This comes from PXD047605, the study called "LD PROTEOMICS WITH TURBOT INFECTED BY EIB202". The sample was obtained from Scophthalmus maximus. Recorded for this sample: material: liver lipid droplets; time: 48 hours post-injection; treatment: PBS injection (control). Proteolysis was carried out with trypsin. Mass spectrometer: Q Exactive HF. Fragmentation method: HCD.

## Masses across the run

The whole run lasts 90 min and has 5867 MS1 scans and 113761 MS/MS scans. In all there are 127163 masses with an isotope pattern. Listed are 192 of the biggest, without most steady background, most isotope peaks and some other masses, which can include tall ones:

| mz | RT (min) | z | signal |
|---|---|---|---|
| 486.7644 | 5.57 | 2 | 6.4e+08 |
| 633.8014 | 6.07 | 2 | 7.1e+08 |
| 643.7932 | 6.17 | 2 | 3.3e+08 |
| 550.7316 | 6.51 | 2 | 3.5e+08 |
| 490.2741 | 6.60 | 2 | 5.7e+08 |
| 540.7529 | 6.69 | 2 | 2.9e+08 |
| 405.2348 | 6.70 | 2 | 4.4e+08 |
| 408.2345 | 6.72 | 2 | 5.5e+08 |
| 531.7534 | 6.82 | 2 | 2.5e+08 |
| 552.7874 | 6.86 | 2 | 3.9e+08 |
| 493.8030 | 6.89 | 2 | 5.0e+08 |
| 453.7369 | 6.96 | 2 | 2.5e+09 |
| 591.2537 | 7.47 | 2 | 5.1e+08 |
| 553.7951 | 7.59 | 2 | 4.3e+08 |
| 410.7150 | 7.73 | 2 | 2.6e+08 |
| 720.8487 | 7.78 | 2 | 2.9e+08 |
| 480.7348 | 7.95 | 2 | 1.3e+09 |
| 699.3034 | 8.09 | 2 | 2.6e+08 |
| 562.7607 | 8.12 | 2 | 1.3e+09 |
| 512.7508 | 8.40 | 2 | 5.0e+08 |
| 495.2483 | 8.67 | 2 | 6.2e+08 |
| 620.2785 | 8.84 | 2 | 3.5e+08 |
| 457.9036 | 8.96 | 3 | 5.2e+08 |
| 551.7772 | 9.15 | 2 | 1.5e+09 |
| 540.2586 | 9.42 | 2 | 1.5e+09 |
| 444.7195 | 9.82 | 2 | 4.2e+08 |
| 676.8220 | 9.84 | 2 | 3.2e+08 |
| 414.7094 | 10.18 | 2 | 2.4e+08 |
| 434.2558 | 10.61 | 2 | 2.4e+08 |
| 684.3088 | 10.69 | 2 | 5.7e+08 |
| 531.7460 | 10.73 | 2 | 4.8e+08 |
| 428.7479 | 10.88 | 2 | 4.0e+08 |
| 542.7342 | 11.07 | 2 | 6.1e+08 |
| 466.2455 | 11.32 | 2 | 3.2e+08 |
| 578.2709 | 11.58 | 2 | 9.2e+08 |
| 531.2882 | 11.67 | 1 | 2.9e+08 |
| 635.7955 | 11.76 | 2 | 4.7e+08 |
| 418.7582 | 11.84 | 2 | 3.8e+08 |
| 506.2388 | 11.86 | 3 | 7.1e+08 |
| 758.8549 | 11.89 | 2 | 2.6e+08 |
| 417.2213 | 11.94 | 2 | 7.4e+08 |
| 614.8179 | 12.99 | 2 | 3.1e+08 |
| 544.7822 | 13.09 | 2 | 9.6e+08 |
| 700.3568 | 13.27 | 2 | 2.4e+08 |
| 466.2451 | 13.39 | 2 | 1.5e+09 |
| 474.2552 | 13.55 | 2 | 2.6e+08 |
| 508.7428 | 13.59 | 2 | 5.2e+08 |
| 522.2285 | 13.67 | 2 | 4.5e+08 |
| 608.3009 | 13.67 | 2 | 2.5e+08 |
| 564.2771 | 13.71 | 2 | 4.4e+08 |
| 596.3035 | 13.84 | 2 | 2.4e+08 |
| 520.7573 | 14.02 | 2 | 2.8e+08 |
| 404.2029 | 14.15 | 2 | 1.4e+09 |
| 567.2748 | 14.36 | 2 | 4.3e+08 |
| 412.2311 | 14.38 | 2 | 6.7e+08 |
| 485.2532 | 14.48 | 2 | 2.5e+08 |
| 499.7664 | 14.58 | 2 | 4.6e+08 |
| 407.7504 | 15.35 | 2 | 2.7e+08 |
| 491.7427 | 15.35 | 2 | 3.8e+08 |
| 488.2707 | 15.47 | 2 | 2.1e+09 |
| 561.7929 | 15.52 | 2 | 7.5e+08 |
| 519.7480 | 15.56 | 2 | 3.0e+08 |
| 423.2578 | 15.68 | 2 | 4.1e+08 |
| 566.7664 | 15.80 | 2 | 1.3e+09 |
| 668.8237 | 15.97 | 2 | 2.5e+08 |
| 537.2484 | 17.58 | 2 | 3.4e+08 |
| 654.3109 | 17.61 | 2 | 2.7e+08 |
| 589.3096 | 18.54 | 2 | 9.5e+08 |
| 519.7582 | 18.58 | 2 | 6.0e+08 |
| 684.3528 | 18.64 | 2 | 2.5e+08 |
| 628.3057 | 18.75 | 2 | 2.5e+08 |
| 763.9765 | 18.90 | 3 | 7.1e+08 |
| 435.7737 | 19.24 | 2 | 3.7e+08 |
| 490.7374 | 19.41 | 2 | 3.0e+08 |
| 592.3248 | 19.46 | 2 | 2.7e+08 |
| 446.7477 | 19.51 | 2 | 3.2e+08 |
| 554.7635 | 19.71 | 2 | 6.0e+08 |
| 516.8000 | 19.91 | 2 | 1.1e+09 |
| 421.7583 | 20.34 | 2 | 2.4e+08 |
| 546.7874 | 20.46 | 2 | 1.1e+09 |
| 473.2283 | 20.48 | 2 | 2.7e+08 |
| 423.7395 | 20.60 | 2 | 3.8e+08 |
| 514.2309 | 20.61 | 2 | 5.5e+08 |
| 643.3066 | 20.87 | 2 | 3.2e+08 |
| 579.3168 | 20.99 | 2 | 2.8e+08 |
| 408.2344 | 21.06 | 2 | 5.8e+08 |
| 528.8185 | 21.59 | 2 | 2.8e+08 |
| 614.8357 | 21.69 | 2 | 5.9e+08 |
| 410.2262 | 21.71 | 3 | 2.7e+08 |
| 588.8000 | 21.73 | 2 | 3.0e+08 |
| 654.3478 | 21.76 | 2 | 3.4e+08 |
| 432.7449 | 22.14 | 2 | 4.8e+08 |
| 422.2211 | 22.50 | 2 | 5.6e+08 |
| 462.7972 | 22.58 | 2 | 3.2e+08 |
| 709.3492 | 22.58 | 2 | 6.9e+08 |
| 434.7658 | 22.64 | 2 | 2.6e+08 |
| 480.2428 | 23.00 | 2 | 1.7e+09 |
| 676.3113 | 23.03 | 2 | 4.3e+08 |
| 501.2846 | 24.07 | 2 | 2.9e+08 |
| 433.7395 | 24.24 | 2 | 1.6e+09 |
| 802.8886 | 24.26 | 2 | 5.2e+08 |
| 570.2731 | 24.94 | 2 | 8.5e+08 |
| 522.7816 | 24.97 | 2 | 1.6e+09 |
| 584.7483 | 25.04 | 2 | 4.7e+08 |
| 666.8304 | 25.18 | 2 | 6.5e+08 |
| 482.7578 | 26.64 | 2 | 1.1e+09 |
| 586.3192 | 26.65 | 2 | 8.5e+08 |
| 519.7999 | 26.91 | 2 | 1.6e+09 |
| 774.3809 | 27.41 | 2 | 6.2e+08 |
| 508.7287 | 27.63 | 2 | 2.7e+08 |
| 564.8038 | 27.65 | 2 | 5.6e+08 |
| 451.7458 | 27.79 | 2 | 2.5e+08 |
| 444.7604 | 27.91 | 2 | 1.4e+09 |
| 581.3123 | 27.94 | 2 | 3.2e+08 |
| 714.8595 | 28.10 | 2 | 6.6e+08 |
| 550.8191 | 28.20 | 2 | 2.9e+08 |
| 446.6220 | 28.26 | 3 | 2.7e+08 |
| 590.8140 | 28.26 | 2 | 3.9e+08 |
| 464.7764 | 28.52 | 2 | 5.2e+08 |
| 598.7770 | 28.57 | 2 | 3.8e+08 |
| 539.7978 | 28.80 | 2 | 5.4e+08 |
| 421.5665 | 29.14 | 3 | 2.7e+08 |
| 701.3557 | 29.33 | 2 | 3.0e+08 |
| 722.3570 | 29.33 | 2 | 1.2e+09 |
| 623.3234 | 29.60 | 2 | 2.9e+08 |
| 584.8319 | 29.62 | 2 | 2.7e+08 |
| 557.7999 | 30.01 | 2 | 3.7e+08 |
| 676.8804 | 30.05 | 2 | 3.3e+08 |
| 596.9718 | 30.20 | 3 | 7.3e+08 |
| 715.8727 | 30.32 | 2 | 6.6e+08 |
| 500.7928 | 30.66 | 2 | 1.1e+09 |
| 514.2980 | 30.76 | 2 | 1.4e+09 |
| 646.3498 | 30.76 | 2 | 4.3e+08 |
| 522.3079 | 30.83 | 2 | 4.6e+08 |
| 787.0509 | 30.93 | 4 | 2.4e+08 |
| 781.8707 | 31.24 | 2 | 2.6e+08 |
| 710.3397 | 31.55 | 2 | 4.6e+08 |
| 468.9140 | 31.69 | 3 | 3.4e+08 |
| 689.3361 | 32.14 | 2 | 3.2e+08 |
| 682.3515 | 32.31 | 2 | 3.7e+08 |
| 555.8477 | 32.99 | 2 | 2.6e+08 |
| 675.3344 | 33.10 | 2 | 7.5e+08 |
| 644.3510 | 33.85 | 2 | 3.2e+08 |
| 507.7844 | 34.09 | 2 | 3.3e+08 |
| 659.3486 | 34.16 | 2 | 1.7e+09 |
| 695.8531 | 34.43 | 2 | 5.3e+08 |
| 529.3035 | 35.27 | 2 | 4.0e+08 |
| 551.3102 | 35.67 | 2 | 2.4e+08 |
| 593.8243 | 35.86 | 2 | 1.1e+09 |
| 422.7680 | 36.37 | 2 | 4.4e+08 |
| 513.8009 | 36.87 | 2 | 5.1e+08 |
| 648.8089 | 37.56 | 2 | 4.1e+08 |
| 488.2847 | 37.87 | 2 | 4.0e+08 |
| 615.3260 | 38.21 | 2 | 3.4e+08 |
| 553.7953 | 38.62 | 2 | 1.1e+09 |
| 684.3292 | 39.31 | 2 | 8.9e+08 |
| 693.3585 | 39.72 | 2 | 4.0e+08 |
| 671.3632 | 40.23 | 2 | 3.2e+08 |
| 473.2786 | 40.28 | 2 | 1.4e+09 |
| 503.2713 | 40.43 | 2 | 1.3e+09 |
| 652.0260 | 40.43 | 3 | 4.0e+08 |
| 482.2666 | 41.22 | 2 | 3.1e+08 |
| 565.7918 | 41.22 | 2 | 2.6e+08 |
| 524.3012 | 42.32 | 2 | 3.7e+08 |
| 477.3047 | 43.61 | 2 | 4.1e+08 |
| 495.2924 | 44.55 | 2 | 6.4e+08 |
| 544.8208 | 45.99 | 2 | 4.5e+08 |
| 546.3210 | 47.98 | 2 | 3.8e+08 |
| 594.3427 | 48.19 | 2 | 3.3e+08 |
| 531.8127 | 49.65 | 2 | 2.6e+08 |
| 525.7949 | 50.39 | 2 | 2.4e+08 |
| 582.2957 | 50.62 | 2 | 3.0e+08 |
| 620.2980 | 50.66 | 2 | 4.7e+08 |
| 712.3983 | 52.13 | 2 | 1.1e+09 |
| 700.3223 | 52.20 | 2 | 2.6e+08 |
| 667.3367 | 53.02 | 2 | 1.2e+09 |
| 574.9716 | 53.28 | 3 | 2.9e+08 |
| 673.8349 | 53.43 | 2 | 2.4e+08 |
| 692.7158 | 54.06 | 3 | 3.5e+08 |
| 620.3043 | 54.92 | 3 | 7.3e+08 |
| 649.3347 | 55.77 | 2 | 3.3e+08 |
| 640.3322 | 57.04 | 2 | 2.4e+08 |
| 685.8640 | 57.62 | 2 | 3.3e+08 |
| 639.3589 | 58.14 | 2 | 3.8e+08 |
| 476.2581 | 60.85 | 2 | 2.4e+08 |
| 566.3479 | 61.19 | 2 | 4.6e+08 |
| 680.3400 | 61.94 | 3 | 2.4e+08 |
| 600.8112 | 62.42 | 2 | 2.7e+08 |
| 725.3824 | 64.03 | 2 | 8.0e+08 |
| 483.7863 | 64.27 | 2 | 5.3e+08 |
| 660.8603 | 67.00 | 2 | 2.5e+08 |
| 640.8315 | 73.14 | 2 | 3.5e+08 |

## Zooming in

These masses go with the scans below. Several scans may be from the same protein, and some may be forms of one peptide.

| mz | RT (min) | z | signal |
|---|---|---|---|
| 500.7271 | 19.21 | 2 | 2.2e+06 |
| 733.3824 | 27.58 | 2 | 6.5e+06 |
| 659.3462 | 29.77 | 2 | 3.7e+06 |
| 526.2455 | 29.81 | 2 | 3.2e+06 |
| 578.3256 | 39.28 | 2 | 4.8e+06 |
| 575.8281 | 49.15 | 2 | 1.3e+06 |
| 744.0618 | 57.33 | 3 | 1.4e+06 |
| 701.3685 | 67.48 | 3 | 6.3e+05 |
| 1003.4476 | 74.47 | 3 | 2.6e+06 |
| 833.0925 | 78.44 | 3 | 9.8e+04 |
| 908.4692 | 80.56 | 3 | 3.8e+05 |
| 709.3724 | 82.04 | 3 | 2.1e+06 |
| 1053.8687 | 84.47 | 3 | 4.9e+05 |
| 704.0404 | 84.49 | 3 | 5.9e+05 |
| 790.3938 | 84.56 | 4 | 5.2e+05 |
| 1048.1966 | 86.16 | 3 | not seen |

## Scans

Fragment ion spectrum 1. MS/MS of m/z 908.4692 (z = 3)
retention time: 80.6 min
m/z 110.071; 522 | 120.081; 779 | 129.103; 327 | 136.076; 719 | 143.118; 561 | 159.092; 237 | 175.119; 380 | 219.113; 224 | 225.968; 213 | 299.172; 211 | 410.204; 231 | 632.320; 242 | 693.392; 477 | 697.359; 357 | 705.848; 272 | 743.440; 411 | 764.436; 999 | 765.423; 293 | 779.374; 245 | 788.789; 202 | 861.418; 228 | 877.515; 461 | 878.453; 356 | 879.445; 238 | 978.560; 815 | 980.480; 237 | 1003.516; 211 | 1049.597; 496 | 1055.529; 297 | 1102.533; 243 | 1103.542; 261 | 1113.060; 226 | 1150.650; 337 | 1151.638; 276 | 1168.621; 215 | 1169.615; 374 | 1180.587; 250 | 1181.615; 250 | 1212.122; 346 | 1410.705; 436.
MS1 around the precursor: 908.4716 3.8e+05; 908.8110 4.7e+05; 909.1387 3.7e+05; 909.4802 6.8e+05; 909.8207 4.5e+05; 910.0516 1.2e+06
First choice: FAVELHPTGEVTEYTATLAYELLR
Est. probability: 90%
Lower-ranked matches: none in contention
Peak identities:
m/z 110.071; 522 [imm(H)] | 120.081; 779 [imm(F)] | 129.103; 327 [unknown] | 136.076; 719 [imm(Y)] | 143.118; 561 [unknown] | 159.092; 237 [unknown] | 175.119; 380 [y1+] | 219.113; 224 [b2+] | 225.968; 213 [unknown] | 299.172; 211 [unknown] | 410.204; 231 [unknown] | 632.320; 242 [b12-H2O++] | 693.392; 477 [y5+] | 697.359; 357 [b6+] | 705.848; 272 [b13++] | 743.440; 411 [unknown] | 764.436; 999 [y6+] | 765.423; 293 [unknown] | 779.374; 245 [unknown] | 788.789; 202 [unknown] | 861.418; 228 [unknown] | 877.515; 461 [y7+] | 878.453; 356 [unknown] | 879.445; 238 [unknown] | 978.560; 815 [y8+] | 980.480; 237 [b18++] | 1003.516; 211 [unknown] | 1049.597; 496 [y9+] | 1055.529; 297 [unknown] | 1102.533; 243 [unknown] | 1103.542; 261 [unknown] | 1113.060; 226 [unknown] | 1150.650; 337 [y10+] | 1151.638; 276 [unknown] | 1168.621; 215 [unknown] | 1169.615; 374 [unknown] | 1180.587; 250 [b11+] | 1181.615; 250 [unknown] | 1212.122; 346 [unknown] | 1410.705; 436 [b13+].

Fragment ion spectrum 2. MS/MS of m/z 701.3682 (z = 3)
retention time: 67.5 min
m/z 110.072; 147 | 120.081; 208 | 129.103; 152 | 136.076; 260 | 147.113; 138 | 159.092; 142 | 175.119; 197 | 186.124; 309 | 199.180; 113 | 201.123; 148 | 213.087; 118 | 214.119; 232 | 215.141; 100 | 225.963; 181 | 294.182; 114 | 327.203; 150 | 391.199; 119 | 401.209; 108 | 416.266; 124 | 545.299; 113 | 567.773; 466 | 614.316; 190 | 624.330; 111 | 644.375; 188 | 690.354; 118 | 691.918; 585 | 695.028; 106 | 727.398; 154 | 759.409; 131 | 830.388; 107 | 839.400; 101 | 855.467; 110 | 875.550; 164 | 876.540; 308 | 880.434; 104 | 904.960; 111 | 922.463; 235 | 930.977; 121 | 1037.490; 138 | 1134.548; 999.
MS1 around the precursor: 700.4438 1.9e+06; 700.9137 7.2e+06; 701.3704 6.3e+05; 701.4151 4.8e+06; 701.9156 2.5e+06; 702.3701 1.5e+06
First choice: NVITADLQIPDYDVEAGLR
Est. probability: 90%
Lower-ranked matches: none in contention
Peak identities:
m/z 110.072; 147 [unknown] | 120.081; 208 [unknown] | 129.103; 152 [unknown] | 136.076; 260 [imm(Y)] | 147.113; 138 [unknown] | 159.092; 142 [unknown] | 175.119; 197 [y1+] | 186.124; 309 [a2+] | 199.180; 113 [unknown] | 201.123; 148 [unknown] | 213.087; 118 [internal PD] | 214.119; 232 [b2+] | 215.141; 100 [internal IT] | 225.963; 181 [unknown] | 294.182; 114 [unknown] | 327.203; 150 [b3+] | 391.199; 119 [unknown] | 401.209; 108 [unknown] | 416.266; 124 [y4+] | 545.299; 113 [y5+] | 567.773; 466 [y10++] | 614.316; 190 [b6+] | 624.330; 111 [unknown] | 644.375; 188 [y6+] | 690.354; 118 [unknown] | 691.918; 585 [unknown] | 695.028; 106 [unknown] | 727.398; 154 [b7+] | 759.409; 131 [y7+] | 830.388; 107 [unknown] | 839.400; 101 [unknown] | 855.467; 110 [b8+] | 875.550; 164 [unknown] | 876.540; 308 [unknown] | 880.434; 104 [unknown] | 904.960; 111 [unknown] | 922.463; 235 [y8+] | 930.977; 121 [unknown] | 1037.490; 138 [y9+] | 1134.548; 999 [y10+].

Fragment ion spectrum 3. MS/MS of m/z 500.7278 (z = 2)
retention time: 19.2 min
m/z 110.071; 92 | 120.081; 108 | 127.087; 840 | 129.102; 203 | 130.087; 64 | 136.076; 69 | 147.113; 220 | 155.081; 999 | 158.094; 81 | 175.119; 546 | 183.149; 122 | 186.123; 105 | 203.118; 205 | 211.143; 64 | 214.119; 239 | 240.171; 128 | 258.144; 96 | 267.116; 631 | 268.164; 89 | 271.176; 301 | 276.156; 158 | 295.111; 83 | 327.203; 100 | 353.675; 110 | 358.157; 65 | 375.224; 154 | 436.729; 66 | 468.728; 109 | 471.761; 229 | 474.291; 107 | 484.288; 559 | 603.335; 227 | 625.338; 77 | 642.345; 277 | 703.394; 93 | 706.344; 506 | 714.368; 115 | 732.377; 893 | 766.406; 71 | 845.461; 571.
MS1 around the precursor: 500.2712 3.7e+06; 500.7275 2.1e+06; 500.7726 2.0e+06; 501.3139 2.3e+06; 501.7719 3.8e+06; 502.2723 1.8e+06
First choice: M[Oxidation]FPSDLM[Oxidation]K
Est. probability: 90%
Lower-ranked matches: none in contention
Peak identities:
m/z 110.071; 92 [unknown] | 120.081; 108 [imm(F)] | 127.087; 840 [unknown] | 129.102; 203 [y1-H2O+] | 130.087; 64 [y1-NH3+] | 136.076; 69 [unknown] | 147.113; 220 [y1+] | 155.081; 999 [unknown] | 158.094; 81 [unknown] | 175.119; 546 [unknown] | 183.149; 122 [unknown] | 186.123; 105 [unknown] | 203.118; 205 [unknown] | 211.143; 64 [unknown] | 214.119; 239 [unknown] | 240.171; 128 [unknown] | 258.144; 96 [unknown] | 267.116; 631 [a2+] | 268.164; 89 [unknown] | 271.176; 301 [unknown] | 276.156; 158 [unknown] | 295.111; 83 [b2+] | 327.203; 100 [unknown] | 353.675; 110 [y6++] | 358.157; 65 [unknown] | 375.224; 154 [unknown] | 436.729; 66 [unknown] | 468.728; 109 [prec-CH4SO++] | 471.761; 229 [unknown] | 474.291; 107 [unknown] | 484.288; 559 [unknown] | 603.335; 227 [unknown] | 625.338; 77 [unknown] | 642.345; 277 [y6-CH4SO+] | 703.394; 93 [unknown] | 706.344; 506 [y6+] | 714.368; 115 [unknown] | 732.377; 893 [unknown] | 766.406; 71 [unknown] | 845.461; 571 [unknown].

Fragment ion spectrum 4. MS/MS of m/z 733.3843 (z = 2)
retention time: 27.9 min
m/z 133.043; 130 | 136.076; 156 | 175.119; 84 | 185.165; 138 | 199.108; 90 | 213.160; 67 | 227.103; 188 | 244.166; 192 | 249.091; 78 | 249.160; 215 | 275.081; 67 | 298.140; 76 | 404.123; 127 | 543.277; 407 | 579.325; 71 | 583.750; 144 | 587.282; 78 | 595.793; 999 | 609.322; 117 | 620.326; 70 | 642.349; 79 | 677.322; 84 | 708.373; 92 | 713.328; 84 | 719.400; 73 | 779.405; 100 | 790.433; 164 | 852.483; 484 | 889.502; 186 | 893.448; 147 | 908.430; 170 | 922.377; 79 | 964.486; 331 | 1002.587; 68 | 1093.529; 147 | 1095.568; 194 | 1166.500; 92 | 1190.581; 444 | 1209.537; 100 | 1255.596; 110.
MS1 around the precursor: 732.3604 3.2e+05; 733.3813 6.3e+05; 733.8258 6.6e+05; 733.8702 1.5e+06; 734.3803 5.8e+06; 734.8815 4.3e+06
First choice: M[Oxidation]TNTLVAVTGSEVK
Est. probability: 90%
Lower-ranked matches: none in contention
Peak identities:
m/z 133.043; 130 [unknown] | 136.076; 156 [unknown] | 175.119; 84 [unknown] | 185.165; 138 [unknown] | 199.108; 90 [unknown] | 213.160; 67 [unknown] | 227.103; 188 [unknown] | 244.166; 192 [unknown] | 249.091; 78 [b2+] | 249.160; 215 [unknown] | 275.081; 67 [unknown] | 298.140; 76 [unknown] | 404.123; 127 [unknown] | 543.277; 407 [unknown] | 579.325; 71 [unknown] | 583.750; 144 [unknown] | 587.282; 78 [unknown] | 595.793; 999 [unknown] | 609.322; 117 [unknown] | 620.326; 70 [y6+] | 642.349; 79 [unknown] | 677.322; 84 [unknown] | 708.373; 92 [unknown] | 713.328; 84 [unknown] | 719.400; 73 [y7+] | 779.405; 100 [unknown] | 790.433; 164 [y8+] | 852.483; 484 [unknown] | 889.502; 186 [y9+] | 893.448; 147 [unknown] | 908.430; 170 [unknown] | 922.377; 79 [unknown] | 964.486; 331 [unknown] | 1002.587; 68 [y10+] | 1093.529; 147 [unknown] | 1095.568; 194 [unknown] | 1166.500; 92 [unknown] | 1190.581; 444 [unknown] | 1209.537; 100 [unknown] | 1255.596; 110 [unknown].
Likely interfering peptide: VLC[Carbamidomethyl]GGEPIVPSDPK, 2+, precursor 734.38. Ions: b2+ 213.160, y2+ 244.166, y5+ 543.277, y6+ 642.349, b7+ 713.328, y8+ 852.483, y11+ 1095.568, y12+ 1255.596

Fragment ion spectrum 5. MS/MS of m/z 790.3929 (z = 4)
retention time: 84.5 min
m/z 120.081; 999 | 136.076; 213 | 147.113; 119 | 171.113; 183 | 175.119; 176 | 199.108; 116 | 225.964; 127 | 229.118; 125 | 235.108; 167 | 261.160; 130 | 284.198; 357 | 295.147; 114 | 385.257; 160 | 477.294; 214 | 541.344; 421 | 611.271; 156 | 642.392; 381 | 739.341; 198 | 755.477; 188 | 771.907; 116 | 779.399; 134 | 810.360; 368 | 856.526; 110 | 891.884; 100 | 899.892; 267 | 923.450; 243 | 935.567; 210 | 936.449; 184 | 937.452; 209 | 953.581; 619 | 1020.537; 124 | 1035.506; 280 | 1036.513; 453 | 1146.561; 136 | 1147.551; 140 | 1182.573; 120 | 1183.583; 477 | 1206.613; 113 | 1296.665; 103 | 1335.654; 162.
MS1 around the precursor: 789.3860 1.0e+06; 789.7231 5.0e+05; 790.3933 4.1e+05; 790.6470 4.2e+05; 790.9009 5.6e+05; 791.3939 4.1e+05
First choice: ADNTIFAHYIFM[Oxidation]DNEFFLPTLTGVPLR
Est. probability: 90%
Lower-ranked matches: none in contention
Peak identities:
m/z 120.081; 999 [imm(F)] | 136.076; 213 [imm(Y)] | 147.113; 119 [unknown] | 171.113; 183 [internal PT-CO] | 175.119; 176 [y1+] | 199.108; 116 [internal PT] | 225.964; 127 [unknown] | 229.118; 125 [unknown] | 235.108; 167 [unknown] | 261.160; 130 [internal IF] | 284.198; 357 [unknown] | 295.147; 114 [unknown] | 385.257; 160 [y3+] | 477.294; 214 [y9++] | 541.344; 421 [y5+] | 611.271; 156 [unknown] | 642.392; 381 [y6+] | 739.341; 198 [unknown] | 755.477; 188 [y7+] | 771.907; 116 [unknown] | 779.399; 134 [unknown] | 810.360; 368 [unknown] | 856.526; 110 [y8+] | 891.884; 100 [unknown] | 899.892; 267 [b15++] | 923.450; 243 [unknown] | 935.567; 210 [y9-H2O+] | 936.449; 184 [unknown] | 937.452; 209 [unknown] | 953.581; 619 [y9+] | 1020.537; 124 [unknown] | 1035.506; 280 [unknown] | 1036.513; 453 [unknown] | 1146.561; 136 [b10+] | 1147.551; 140 [unknown] | 1182.573; 120 [unknown] | 1183.583; 477 [unknown] | 1206.613; 113 [unknown] | 1296.665; 103 [unknown] | 1335.654; 162 [unknown].
Likely interfering peptide: FFLEEIQLGEELLAQGDYEK, 3+, precursor 791.06. Ions: y1+ 147.113, b2+ 295.147, y5+ 611.271, b6+ 779.399, y7+ 810.360, y8+ 923.450, b8+ 1020.537, b10+ 1206.613, b11+ 1335.654

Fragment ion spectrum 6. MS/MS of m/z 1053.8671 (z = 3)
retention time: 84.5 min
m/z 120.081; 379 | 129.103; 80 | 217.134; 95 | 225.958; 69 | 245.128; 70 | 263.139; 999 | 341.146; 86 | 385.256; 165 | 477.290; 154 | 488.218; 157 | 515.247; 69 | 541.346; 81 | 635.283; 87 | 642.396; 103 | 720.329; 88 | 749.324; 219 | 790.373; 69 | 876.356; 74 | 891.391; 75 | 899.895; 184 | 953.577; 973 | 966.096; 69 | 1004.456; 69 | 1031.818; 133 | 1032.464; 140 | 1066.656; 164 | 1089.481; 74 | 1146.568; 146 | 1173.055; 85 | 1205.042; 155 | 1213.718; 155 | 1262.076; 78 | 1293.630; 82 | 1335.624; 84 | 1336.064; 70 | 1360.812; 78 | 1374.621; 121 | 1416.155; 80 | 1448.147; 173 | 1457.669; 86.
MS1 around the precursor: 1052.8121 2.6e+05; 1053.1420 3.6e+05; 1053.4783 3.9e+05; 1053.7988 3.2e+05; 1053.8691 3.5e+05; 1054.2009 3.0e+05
First choice: ADNTIFAHYIFM[Oxidation]DNEFFLPTLTGVPLR picked at isotope +1
Est. probability: 90%
Lower-ranked matches: none in contention
Peak identities:
m/z 120.081; 379 [imm(F)] | 129.103; 80 [unknown] | 217.134; 95 [unknown] | 225.958; 69 [unknown] | 245.128; 70 [unknown] | 263.139; 999 [unknown] | 341.146; 86 [unknown] | 385.256; 165 [y3+] | 477.290; 154 [y9++] | 488.218; 157 [unknown] | 515.247; 69 [b5+] | 541.346; 81 [y5+] | 635.283; 87 [unknown] | 642.396; 103 [y6+] | 720.329; 88 [unknown] | 749.324; 219 [unknown] | 790.373; 69 [unknown] | 876.356; 74 [unknown] | 891.391; 75 [b15-NH3++] | 899.895; 184 [b15++] | 953.577; 973 [y9+] | 966.096; 69 [unknown] | 1004.456; 69 [unknown] | 1031.818; 133 [unknown] | 1032.464; 140 [unknown] | 1066.656; 164 [y10+] | 1089.481; 74 [unknown] | 1146.568; 146 [b10+] | 1173.055; 85 [unknown] | 1205.042; 155 [unknown] | 1213.718; 155 [y11+] | 1262.076; 78 [unknown] | 1293.630; 82 [b11+] | 1335.624; 84 [unknown] | 1336.064; 70 [unknown] | 1360.812; 78 [y12+] | 1374.621; 121 [unknown] | 1416.155; 80 [unknown] | 1448.147; 173 [unknown] | 1457.669; 86 [unknown].

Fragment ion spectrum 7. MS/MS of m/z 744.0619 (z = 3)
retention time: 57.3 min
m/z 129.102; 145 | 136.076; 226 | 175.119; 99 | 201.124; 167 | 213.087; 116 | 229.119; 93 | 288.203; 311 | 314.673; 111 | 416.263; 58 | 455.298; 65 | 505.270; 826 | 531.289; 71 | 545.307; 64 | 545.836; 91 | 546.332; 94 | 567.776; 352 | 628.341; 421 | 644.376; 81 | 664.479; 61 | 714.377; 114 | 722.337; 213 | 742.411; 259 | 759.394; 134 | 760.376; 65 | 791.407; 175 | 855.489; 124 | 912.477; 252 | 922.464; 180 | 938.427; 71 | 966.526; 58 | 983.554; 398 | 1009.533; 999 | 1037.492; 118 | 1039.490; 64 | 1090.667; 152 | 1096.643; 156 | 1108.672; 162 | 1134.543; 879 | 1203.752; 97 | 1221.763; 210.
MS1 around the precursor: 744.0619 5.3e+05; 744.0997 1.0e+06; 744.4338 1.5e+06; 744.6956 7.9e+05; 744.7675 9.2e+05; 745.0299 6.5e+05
Relative to scan 2, this peptide measures about 128.08 Da heavier. The peaks in common include scan 2's y4+, y5+, y6+, y7+, y8+, y9+, y10+ and y10++. Shifted by that mass: that scan's b6+ to 742.411 (b7+ here), b7+ to 855.489 (b8+ here), b8+ to 983.554 (b9+ here).
First choice: KNVITADLQIPDYDVEAGLR
Est. probability: 99%
Lower-ranked matches: none in contention
Peak identities:
m/z 129.102; 145 [unknown] | 136.076; 226 [imm(Y)] | 175.119; 99 [y1+] | 201.124; 167 [internal DL-CO] | 213.087; 116 [internal PD] | 229.119; 93 [internal DL] | 288.203; 311 [y2+] | 314.673; 111 [unknown] | 416.263; 58 [y4+] | 455.298; 65 [b4+] | 505.270; 826 [unknown] | 531.289; 71 [unknown] | 545.307; 64 [y5+] | 545.836; 91 [unknown] | 546.332; 94 [unknown] | 567.776; 352 [y10++] | 628.341; 421 [unknown] | 644.376; 81 [y6+] | 664.479; 61 [unknown] | 714.377; 114 [unknown] | 722.337; 213 [unknown] | 742.411; 259 [b7+] | 759.394; 134 [y7+] | 760.376; 65 [unknown] | 791.407; 175 [unknown] | 855.489; 124 [b8+] | 912.477; 252 [unknown] | 922.464; 180 [y8+] | 938.427; 71 [unknown] | 966.526; 58 [b9-NH3+] | 983.554; 398 [b9+] | 1009.533; 999 [unknown] | 1037.492; 118 [y9+] | 1039.490; 64 [unknown] | 1090.667; 152 [unknown] | 1096.643; 156 [b10+] | 1108.672; 162 [unknown] | 1134.543; 879 [y10+] | 1203.752; 97 [unknown] | 1221.763; 210 [unknown].
Likely interfering peptide: KPVILLGSQATLPPTPVDDIR, 3+, precursor 744.10. Ions: b6+ 664.479, y6+ 714.377, y8+ 912.477, y9+ 1009.533, b11+ 1108.672, b12+ 1221.763

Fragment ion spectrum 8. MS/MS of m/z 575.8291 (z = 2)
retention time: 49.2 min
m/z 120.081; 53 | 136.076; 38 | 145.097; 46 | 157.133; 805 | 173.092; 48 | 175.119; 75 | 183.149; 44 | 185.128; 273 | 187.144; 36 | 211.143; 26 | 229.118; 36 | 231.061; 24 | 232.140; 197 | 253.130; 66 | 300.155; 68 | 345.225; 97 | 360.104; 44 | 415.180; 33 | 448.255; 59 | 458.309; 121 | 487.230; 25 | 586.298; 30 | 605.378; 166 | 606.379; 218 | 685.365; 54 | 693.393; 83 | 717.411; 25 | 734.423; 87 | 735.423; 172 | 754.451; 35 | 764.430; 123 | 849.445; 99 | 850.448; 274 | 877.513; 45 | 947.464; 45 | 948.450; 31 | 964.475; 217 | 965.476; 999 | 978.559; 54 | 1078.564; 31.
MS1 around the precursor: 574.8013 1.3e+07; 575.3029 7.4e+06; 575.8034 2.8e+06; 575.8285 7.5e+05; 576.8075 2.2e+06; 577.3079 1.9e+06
Relative to scan 1, this peptide measures about 1572.74 Da lighter. Recurring here: that scan's y1+, y5+, y6+, y7+ and y8+.
First choice: TATLAYELLR
Est. probability: 90%
Lower-ranked matches: none in contention
Peak identities:
m/z 120.081; 53 [unknown] | 136.076; 38 [imm(Y)] | 145.097; 46 [a2+] | 157.133; 805 [unknown] | 173.092; 48 [b2+] | 175.119; 75 [y1+] | 183.149; 44 [unknown] | 185.128; 273 [unknown] | 187.144; 36 [unknown] | 211.143; 26 [unknown] | 229.118; 36 [unknown] | 231.061; 24 [unknown] | 232.140; 197 [unknown] | 253.130; 66 [unknown] | 300.155; 68 [unknown] | 345.225; 97 [unknown] | 360.104; 44 [unknown] | 415.180; 33 [unknown] | 448.255; 59 [unknown] | 458.309; 121 [unknown] | 487.230; 25 [unknown] | 586.298; 30 [unknown] | 605.378; 166 [unknown] | 606.379; 218 [unknown] | 685.365; 54 [unknown] | 693.393; 83 [y5+] | 717.411; 25 [unknown] | 734.423; 87 [unknown] | 735.423; 172 [unknown] | 754.451; 35 [unknown] | 764.430; 123 [y6+] | 849.445; 99 [unknown] | 850.448; 274 [unknown] | 877.513; 45 [y7+] | 947.464; 45 [unknown] | 948.450; 31 [unknown] | 964.475; 217 [unknown] | 965.476; 999 [unknown] | 978.559; 54 [y8+] | 1078.564; 31 [unknown].

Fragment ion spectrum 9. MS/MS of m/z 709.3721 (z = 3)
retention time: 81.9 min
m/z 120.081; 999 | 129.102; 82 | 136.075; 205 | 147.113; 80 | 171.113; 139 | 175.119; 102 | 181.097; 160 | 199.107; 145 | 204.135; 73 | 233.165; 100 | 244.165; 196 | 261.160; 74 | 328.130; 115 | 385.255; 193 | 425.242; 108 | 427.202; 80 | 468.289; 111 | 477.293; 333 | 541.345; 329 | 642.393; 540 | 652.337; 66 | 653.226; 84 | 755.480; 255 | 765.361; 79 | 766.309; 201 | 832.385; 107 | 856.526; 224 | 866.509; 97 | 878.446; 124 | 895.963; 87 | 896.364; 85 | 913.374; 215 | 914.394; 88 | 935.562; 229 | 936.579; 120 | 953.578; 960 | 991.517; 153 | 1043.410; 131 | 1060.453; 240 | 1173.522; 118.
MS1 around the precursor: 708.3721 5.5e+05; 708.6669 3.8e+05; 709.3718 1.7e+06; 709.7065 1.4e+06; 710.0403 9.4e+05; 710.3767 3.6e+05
Against scan 5, this peptide measures about 1032.45 Da lighter. The peaks in common include that scan's y1+, y3+, y5+, y6+, y7+, y8+, y9+ and y9++.
First choice: IFM[Oxidation]DNEFFLPTLTGVPLR
Est. probability: 99%
Lower-ranked matches: none in contention
Peak identities:
m/z 120.081; 999 [imm(F)] | 129.102; 82 [unknown] | 136.075; 205 [unknown] | 147.113; 80 [unknown] | 171.113; 139 [internal PT-CO] | 175.119; 102 [y1+] | 181.097; 160 [internal PT-H2O] | 199.107; 145 [internal PT] | 204.135; 73 [unknown] | 233.165; 100 [a2+] | 244.165; 196 [unknown] | 261.160; 74 [b2+] | 328.130; 115 [unknown] | 385.255; 193 [y3+] | 425.242; 108 [unknown] | 427.202; 80 [unknown] | 468.289; 111 [y9-H2O++] | 477.293; 333 [y9++] | 541.345; 329 [y5+] | 642.393; 540 [y6+] | 652.337; 66 [unknown] | 653.226; 84 [unknown] | 755.480; 255 [y7+] | 765.361; 79 [unknown] | 766.309; 201 [b6+] | 832.385; 107 [unknown] | 856.526; 224 [y8+] | 866.509; 97 [unknown] | 878.446; 124 [unknown] | 895.963; 87 [unknown] | 896.364; 85 [unknown] | 913.374; 215 [b7+] | 914.394; 88 [unknown] | 935.562; 229 [y9-H2O+] | 936.579; 120 [unknown] | 953.578; 960 [y9+] | 991.517; 153 [unknown] | 1043.410; 131 [b8-NH3+] | 1060.453; 240 [b8+] | 1173.522; 118 [b9+].

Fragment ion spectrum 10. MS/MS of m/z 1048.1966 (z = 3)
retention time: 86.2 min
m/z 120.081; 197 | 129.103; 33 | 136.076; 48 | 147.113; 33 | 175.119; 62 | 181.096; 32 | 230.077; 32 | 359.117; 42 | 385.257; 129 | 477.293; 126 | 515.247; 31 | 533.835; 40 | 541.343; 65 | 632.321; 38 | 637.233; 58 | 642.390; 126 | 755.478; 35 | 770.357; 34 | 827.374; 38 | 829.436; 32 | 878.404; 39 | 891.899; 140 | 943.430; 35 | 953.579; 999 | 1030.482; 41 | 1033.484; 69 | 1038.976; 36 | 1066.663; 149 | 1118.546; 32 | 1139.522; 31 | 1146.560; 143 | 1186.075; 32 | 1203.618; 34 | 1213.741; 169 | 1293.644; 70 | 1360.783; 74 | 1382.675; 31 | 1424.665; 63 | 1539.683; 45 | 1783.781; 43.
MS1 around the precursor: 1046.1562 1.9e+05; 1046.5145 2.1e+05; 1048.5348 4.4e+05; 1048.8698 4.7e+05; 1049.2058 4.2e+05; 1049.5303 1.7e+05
Against scan 5, this peptide measures about 15.97 Da lighter. Shared peaks include scan 5's b10+, y1+, y3+, y5+, y6+, y7+, y9+ and y9++. Moved by the same mass, divided by the ion's charge: that scan's b15++ to 891.899.
First choice: ADNTIFAHYIFMDNEFFLPTLTGVPLR
Est. probability: 99%
Lower-ranked matches: none in contention
Peak identities:
m/z 120.081; 197 [imm(F)] | 129.103; 33 [unknown] | 136.076; 48 [imm(Y)] | 147.113; 33 [unknown] | 175.119; 62 [y1+] | 181.096; 32 [unknown] | 230.077; 32 [internal DN] | 359.117; 42 [internal DNE] | 385.257; 129 [y3+] | 477.293; 126 [y9++] | 515.247; 31 [b5+] | 533.835; 40 [y10++] | 541.343; 65 [y5+] | 632.321; 38 [unknown] | 637.233; 58 [unknown] | 642.390; 126 [y6+] | 755.478; 35 [y7+] | 770.357; 34 [b13++] | 827.374; 38 [b14++] | 829.436; 32 [unknown] | 878.404; 39 [unknown] | 891.899; 140 [b15++] | 943.430; 35 [unknown] | 953.579; 999 [y9+] | 1030.482; 41 [unknown] | 1033.484; 69 [b9+] | 1038.976; 36 [b17++] | 1066.663; 149 [y10+] | 1118.546; 32 [unknown] | 1139.522; 31 [unknown] | 1146.560; 143 [b10+] | 1186.075; 32 [unknown] | 1203.618; 34 [unknown] | 1213.741; 169 [y11+] | 1293.644; 70 [b11+] | 1360.783; 74 [y12+] | 1382.675; 31 [unknown] | 1424.665; 63 [b12+] | 1539.683; 45 [b13+] | 1783.781; 43 [unknown].

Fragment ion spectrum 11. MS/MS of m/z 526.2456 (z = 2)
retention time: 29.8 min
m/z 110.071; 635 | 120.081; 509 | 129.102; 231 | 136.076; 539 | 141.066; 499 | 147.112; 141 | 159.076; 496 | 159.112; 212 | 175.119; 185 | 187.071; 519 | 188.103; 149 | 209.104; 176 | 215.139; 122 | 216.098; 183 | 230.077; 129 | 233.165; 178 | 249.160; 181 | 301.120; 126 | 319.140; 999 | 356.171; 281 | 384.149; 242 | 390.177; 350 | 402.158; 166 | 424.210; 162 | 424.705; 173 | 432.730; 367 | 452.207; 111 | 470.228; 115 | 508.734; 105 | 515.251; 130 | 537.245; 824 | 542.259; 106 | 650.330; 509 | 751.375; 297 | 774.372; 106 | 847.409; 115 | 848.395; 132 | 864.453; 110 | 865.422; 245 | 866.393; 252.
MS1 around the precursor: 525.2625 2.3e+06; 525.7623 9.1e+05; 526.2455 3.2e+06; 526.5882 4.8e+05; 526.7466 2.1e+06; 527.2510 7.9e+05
First choice: ADNTIFAHY
Est. probability: 99%
Lower-ranked matches: none in contention
Peak identities:
m/z 110.071; 635 [imm(H)] | 120.081; 509 [imm(F)] | 129.102; 231 [unknown] | 136.076; 539 [imm(Y)] | 141.066; 499 [unknown] | 147.112; 141 [unknown] | 159.076; 496 [a2+] | 159.112; 212 [unknown] | 175.119; 185 [unknown] | 187.071; 519 [b2+] | 188.103; 149 [internal NT-CO] | 209.104; 176 [internal AH] | 215.139; 122 [internal TI] | 216.098; 183 [internal NT] | 230.077; 129 [internal DN] | 233.165; 178 [unknown] | 249.160; 181 [unknown] | 301.120; 126 [unknown] | 319.140; 999 [y2+] | 356.171; 281 [internal FAH] | 384.149; 242 [b4-H2O+] | 390.177; 350 [y3+] | 402.158; 166 [b4+] | 424.210; 162 [y7-H2O++] | 424.705; 173 [y7-NH3++] | 432.730; 367 [unknown] | 452.207; 111 [unknown] | 470.228; 115 [unknown] | 508.734; 105 [unknown] | 515.251; 130 [b5+] | 537.245; 824 [y4+] | 542.259; 106 [unknown] | 650.330; 509 [y5+] | 751.375; 297 [y6+] | 774.372; 106 [unknown] | 847.409; 115 [y7-H2O+] | 848.395; 132 [y7-NH3+] | 864.453; 110 [unknown] | 865.422; 245 [y7+] | 866.393; 252 [unknown].

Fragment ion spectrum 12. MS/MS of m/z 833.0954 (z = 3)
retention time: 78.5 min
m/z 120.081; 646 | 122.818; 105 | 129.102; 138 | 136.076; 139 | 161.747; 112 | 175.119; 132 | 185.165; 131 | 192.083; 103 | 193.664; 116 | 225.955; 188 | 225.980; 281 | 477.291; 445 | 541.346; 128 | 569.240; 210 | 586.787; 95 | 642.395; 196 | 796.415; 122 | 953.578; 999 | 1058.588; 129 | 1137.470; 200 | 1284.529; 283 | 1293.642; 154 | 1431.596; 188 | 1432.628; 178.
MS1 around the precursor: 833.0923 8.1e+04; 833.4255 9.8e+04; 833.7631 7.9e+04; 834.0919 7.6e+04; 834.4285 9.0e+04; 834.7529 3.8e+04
Compared with scan 9, the neutral mass is about 371.17 Da heavier. Recurring here: scan 9's y1+, y5+, y6+, y9+ and y9++. Shifted by that mass: that scan's b6+ to 1137.470 (b9+ here), b7+ to 1284.529 (b10+ here), b8+ to 1431.596 (b11+ here).
First choice: AHYIFM[Oxidation]DNEFFLPTLTGVPLR
Est. probability: 90%
Lower-ranked matches: none in contention
Peak identities:
m/z 120.081; 646 [imm(F)] | 122.818; 105 [unknown] | 129.102; 138 [unknown] | 136.076; 139 [imm(Y)] | 161.747; 112 [unknown] | 175.119; 132 [y1+] | 185.165; 131 [unknown] | 192.083; 103 [unknown] | 193.664; 116 [unknown] | 225.955; 188 [unknown] | 225.980; 281 [unknown] | 477.291; 445 [y9++] | 541.346; 128 [y5+] | 569.240; 210 [b9++] | 586.787; 95 [unknown] | 642.395; 196 [y6+] | 796.415; 122 [unknown] | 953.578; 999 [y9+] | 1058.588; 129 [unknown] | 1137.470; 200 [b9+] | 1284.529; 283 [b10+] | 1293.642; 154 [unknown] | 1431.596; 188 [b11+] | 1432.628; 178 [unknown].

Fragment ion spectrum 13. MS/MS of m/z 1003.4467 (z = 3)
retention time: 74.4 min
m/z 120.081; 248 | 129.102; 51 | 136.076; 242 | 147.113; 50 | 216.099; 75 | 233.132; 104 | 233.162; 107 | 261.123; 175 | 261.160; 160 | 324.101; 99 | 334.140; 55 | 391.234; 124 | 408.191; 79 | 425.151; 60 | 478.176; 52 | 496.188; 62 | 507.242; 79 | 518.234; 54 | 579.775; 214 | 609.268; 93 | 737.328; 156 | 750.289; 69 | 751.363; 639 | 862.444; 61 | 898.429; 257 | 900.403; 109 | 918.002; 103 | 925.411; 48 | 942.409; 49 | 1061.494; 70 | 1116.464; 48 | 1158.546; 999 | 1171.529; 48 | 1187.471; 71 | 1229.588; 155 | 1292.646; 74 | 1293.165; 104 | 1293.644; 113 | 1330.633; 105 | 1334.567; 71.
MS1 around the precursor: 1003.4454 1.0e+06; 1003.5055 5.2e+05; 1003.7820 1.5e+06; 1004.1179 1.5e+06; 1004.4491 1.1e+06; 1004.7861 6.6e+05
First choice: YC[Carbamidomethyl]TALQYTDAFSQETAPYFPFTGDSK
Est. probability: 99%
Lower-ranked matches: none in contention
Peak identities:
m/z 120.081; 248 [imm(F)] | 129.102; 51 [y1-H2O+] | 136.076; 242 [imm(Y)] | 147.113; 50 [y1+] | 216.099; 75 [internal SQ] | 233.132; 104 [unknown] | 233.162; 107 [unknown] | 261.123; 175 [internal PY] | 261.160; 160 [unknown] | 324.101; 99 [b2+] | 334.140; 55 [internal DAF] | 391.234; 124 [unknown] | 408.191; 79 [internal PYF] | 425.151; 60 [b3+] | 478.176; 52 [b4-H2O+] | 496.188; 62 [b4+] | 507.242; 79 [y5+] | 518.234; 54 [unknown] | 579.775; 214 [y10++] | 609.268; 93 [b5+] | 737.328; 156 [b6+] | 750.289; 69 [unknown] | 751.363; 639 [y7+] | 862.444; 61 [unknown] | 898.429; 257 [y8+] | 900.403; 109 [b7+] | 918.002; 103 [unknown] | 925.411; 48 [unknown] | 942.409; 49 [unknown] | 1061.494; 70 [y9+] | 1116.464; 48 [b9+] | 1158.546; 999 [y10+] | 1171.529; 48 [unknown] | 1187.471; 71 [unknown] | 1229.588; 155 [y11+] | 1292.646; 74 [unknown] | 1293.165; 104 [unknown] | 1293.644; 113 [unknown] | 1330.633; 105 [y12+] | 1334.567; 71 [b11+].

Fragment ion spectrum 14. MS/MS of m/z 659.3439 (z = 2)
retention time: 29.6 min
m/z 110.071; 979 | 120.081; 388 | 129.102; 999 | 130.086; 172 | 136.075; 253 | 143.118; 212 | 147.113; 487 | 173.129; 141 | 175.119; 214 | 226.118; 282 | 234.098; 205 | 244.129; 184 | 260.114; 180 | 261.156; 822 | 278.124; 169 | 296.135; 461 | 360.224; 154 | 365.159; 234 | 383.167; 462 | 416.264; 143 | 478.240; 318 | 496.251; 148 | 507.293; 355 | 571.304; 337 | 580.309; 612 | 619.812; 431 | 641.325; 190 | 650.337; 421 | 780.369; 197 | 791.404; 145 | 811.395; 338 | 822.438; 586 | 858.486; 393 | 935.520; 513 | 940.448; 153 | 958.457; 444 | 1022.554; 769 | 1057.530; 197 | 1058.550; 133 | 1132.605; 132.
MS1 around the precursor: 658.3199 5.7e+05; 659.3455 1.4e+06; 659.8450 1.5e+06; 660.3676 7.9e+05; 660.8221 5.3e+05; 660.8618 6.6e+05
First choice: GTHSISLDFVNK
Est. probability: 99%
Lower-ranked matches: none in contention
Peak identities:
m/z 110.071; 979 [imm(H)] | 120.081; 388 [imm(F)] | 129.102; 999 [y1-H2O+] | 130.086; 172 [y1-NH3+] | 136.075; 253 [unknown] | 143.118; 212 [unknown] | 147.113; 487 [y1+] | 173.129; 141 [unknown] | 175.119; 214 [unknown] | 226.118; 282 [unknown] | 234.098; 205 [unknown] | 244.129; 184 [y2-NH3+] | 260.114; 180 [unknown] | 261.156; 822 [y2+] | 278.124; 169 [b3-H2O+] | 296.135; 461 [b3+] | 360.224; 154 [y3+] | 365.159; 234 [b4-H2O+] | 383.167; 462 [b4+] | 416.264; 143 [unknown] | 478.240; 318 [b5-H2O+] | 496.251; 148 [b5+] | 507.293; 355 [y4+] | 571.304; 337 [y10-H2O++] | 580.309; 612 [y10++] | 619.812; 431 [unknown] | 641.325; 190 [unknown] | 650.337; 421 [prec-H2O++] | 780.369; 197 [unknown] | 791.404; 145 [unknown] | 811.395; 338 [b8+] | 822.438; 586 [y7+] | 858.486; 393 [unknown] | 935.520; 513 [y8+] | 940.448; 153 [b9-H2O+] | 958.457; 444 [b9+] | 1022.554; 769 [y9+] | 1057.530; 197 [b10+] | 1058.550; 133 [unknown] | 1132.605; 132 [unknown].

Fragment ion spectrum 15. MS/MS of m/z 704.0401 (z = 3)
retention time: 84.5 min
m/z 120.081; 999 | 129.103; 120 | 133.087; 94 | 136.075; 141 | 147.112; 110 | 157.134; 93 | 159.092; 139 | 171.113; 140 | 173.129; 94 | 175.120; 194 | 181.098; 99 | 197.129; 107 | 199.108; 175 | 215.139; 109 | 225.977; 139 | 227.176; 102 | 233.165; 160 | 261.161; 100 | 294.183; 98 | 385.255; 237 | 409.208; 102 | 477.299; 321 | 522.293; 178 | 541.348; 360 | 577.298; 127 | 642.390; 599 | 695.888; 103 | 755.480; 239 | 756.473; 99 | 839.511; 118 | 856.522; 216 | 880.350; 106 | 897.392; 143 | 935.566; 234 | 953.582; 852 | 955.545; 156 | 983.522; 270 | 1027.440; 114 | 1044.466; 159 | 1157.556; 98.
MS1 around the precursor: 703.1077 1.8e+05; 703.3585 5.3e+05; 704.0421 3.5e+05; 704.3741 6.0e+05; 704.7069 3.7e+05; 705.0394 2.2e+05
Against scan 9, this peptide measures about 16.00 Da lighter. The peaks in common include scan 9's y1+, y3+, y5+, y6+, y7+, y8+, y9+ and y9++. Moved by the same mass: scan 9's b7+ to 897.392, b8+ to 1044.466.
First choice: IFMDNEFFLPTLTGVPLR
Est. probability: 99%
Lower-ranked matches: none in contention
Peak identities:
m/z 120.081; 999 [imm(F)] | 129.103; 120 [unknown] | 133.087; 94 [unknown] | 136.075; 141 [unknown] | 147.112; 110 [unknown] | 157.134; 93 [unknown] | 159.092; 139 [unknown] | 171.113; 140 [internal PT-CO] | 173.129; 94 [unknown] | 175.120; 194 [y1+] | 181.098; 99 [internal PT-H2O] | 197.129; 107 [internal VP] | 199.108; 175 [internal PT] | 215.139; 109 [internal TL] | 225.977; 139 [unknown] | 227.176; 102 [unknown] | 233.165; 160 [a2+] | 261.161; 100 [b2+] | 294.183; 98 [unknown] | 385.255; 237 [y3+] | 409.208; 102 [unknown] | 477.299; 321 [y9++] | 522.293; 178 [unknown] | 541.348; 360 [y5+] | 577.298; 127 [unknown] | 642.390; 599 [y6+] | 695.888; 103 [unknown] | 755.480; 239 [y7+] | 756.473; 99 [unknown] | 839.511; 118 [y8-NH3+] | 856.522; 216 [y8+] | 880.350; 106 [b7-NH3+] | 897.392; 143 [b7+] | 935.566; 234 [y9-H2O+] | 953.582; 852 [y9+] | 955.545; 156 [unknown] | 983.522; 270 [unknown] | 1027.440; 114 [b8-NH3+] | 1044.466; 159 [b8+] | 1157.556; 98 [b9+].

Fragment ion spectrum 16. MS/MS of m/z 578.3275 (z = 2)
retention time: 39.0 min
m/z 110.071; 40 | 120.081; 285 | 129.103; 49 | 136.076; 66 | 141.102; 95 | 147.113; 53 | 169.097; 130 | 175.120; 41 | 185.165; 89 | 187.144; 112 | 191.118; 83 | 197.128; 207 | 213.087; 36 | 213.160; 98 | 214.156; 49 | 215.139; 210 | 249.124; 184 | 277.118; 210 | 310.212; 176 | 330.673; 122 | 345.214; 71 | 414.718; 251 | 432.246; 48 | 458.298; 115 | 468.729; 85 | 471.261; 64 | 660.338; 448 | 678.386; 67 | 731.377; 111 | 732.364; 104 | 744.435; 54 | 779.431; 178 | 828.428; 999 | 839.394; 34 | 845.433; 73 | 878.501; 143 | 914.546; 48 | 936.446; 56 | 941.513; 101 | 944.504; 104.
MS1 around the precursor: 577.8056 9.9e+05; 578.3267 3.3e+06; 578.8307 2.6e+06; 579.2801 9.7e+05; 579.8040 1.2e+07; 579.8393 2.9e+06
First choice: LTIPAPMSPTK
Est. probability: 99%
Lower-ranked matches: none in contention
Peak identities:
m/z 110.071; 40 [unknown] | 120.081; 285 [unknown] | 129.103; 49 [y1-H2O+] | 136.076; 66 [unknown] | 141.102; 95 [internal PA-CO] | 147.113; 53 [y1+] | 169.097; 130 [internal PA] | 175.120; 41 [unknown] | 185.165; 89 [unknown] | 187.144; 112 [a2+] | 191.118; 83 [unknown] | 197.128; 207 [b2-H2O+] | 213.087; 36 [unknown] | 213.160; 98 [unknown] | 214.156; 49 [unknown] | 215.139; 210 [b2+] | 249.124; 184 [unknown] | 277.118; 210 [unknown] | 310.212; 176 [b3-H2O+] | 330.673; 122 [y6++] | 345.214; 71 [y3+] | 414.718; 251 [y8++] | 432.246; 48 [y4+] | 458.298; 115 [unknown] | 468.729; 85 [unknown] | 471.261; 64 [y9++] | 660.338; 448 [y6+] | 678.386; 67 [unknown] | 731.377; 111 [y7+] | 732.364; 104 [unknown] | 744.435; 54 [unknown] | 779.431; 178 [unknown] | 828.428; 999 [y8+] | 839.394; 34 [unknown] | 845.433; 73 [unknown] | 878.501; 143 [unknown] | 914.546; 48 [unknown] | 936.446; 56 [unknown] | 941.513; 101 [y9+] | 944.504; 104 [unknown].
Likely interfering peptide: FEVTGYPTLK, 2+, precursor 577.81. Ions: b2+ 277.118, y4+ 458.298, y6+ 678.386, y7+ 779.431, y8+ 878.501

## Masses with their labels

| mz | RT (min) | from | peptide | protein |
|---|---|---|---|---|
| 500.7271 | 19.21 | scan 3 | M[Oxidation]FPSDLM[Oxidation]K | apobb.1 |
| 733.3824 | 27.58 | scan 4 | M[Oxidation]TNTLVAVTGSEVK | apobb.1 |
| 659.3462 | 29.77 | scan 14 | GTHSISLDFVNK | apobb.1 |
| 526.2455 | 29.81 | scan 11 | ADNTIFAHY | apobb.1 |
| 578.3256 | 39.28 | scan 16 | LTIPAPMSPTK | apobb.1 |
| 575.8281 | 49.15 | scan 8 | TATLAYELLR | apobb.1 |
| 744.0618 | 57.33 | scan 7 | KNVITADLQIPDYDVEAGLR | apobb.1 |
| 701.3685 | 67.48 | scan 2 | NVITADLQIPDYDVEAGLR | apobb.1 |
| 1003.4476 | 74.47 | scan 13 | YC[Carbamidomethyl]TALQYTDAFSQETAPYFPFTGDSK | apobb.1 |
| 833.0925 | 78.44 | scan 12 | AHYIFM[Oxidation]DNEFFLPTLTGVPLR | apobb.1 |
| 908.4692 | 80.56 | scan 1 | FAVELHPTGEVTEYTATLAYELLR | apobb.1 |
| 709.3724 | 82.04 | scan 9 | IFM[Oxidation]DNEFFLPTLTGVPLR | apobb.1 |
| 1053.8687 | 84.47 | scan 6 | ADNTIFAHYIFM[Oxidation]DNEFFLPTLTGVPLR picked at isotope +1 | apobb.1 |
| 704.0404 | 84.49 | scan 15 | IFMDNEFFLPTLTGVPLR | apobb.1 |
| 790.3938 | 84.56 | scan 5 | ADNTIFAHYIFM[Oxidation]DNEFFLPTLTGVPLR | apobb.1 |
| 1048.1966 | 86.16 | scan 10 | ADNTIFAHYIFMDNEFFLPTLTGVPLR | apobb.1 |

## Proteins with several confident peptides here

- Scans 1, 2, 3, 4, 5, 6, 7, 8, 9, 10, 11, 12, 13, 14, 15 and 16: 13 peptides of Apolipoprotein Bb, tandem duplicate 1 (apobb.1, A0A8D3B725). These scans cover residues 782-789, 795-821, 896-906, 910-923, 947-996, 1032-1051 and 1063-1074 of its 3807 residues.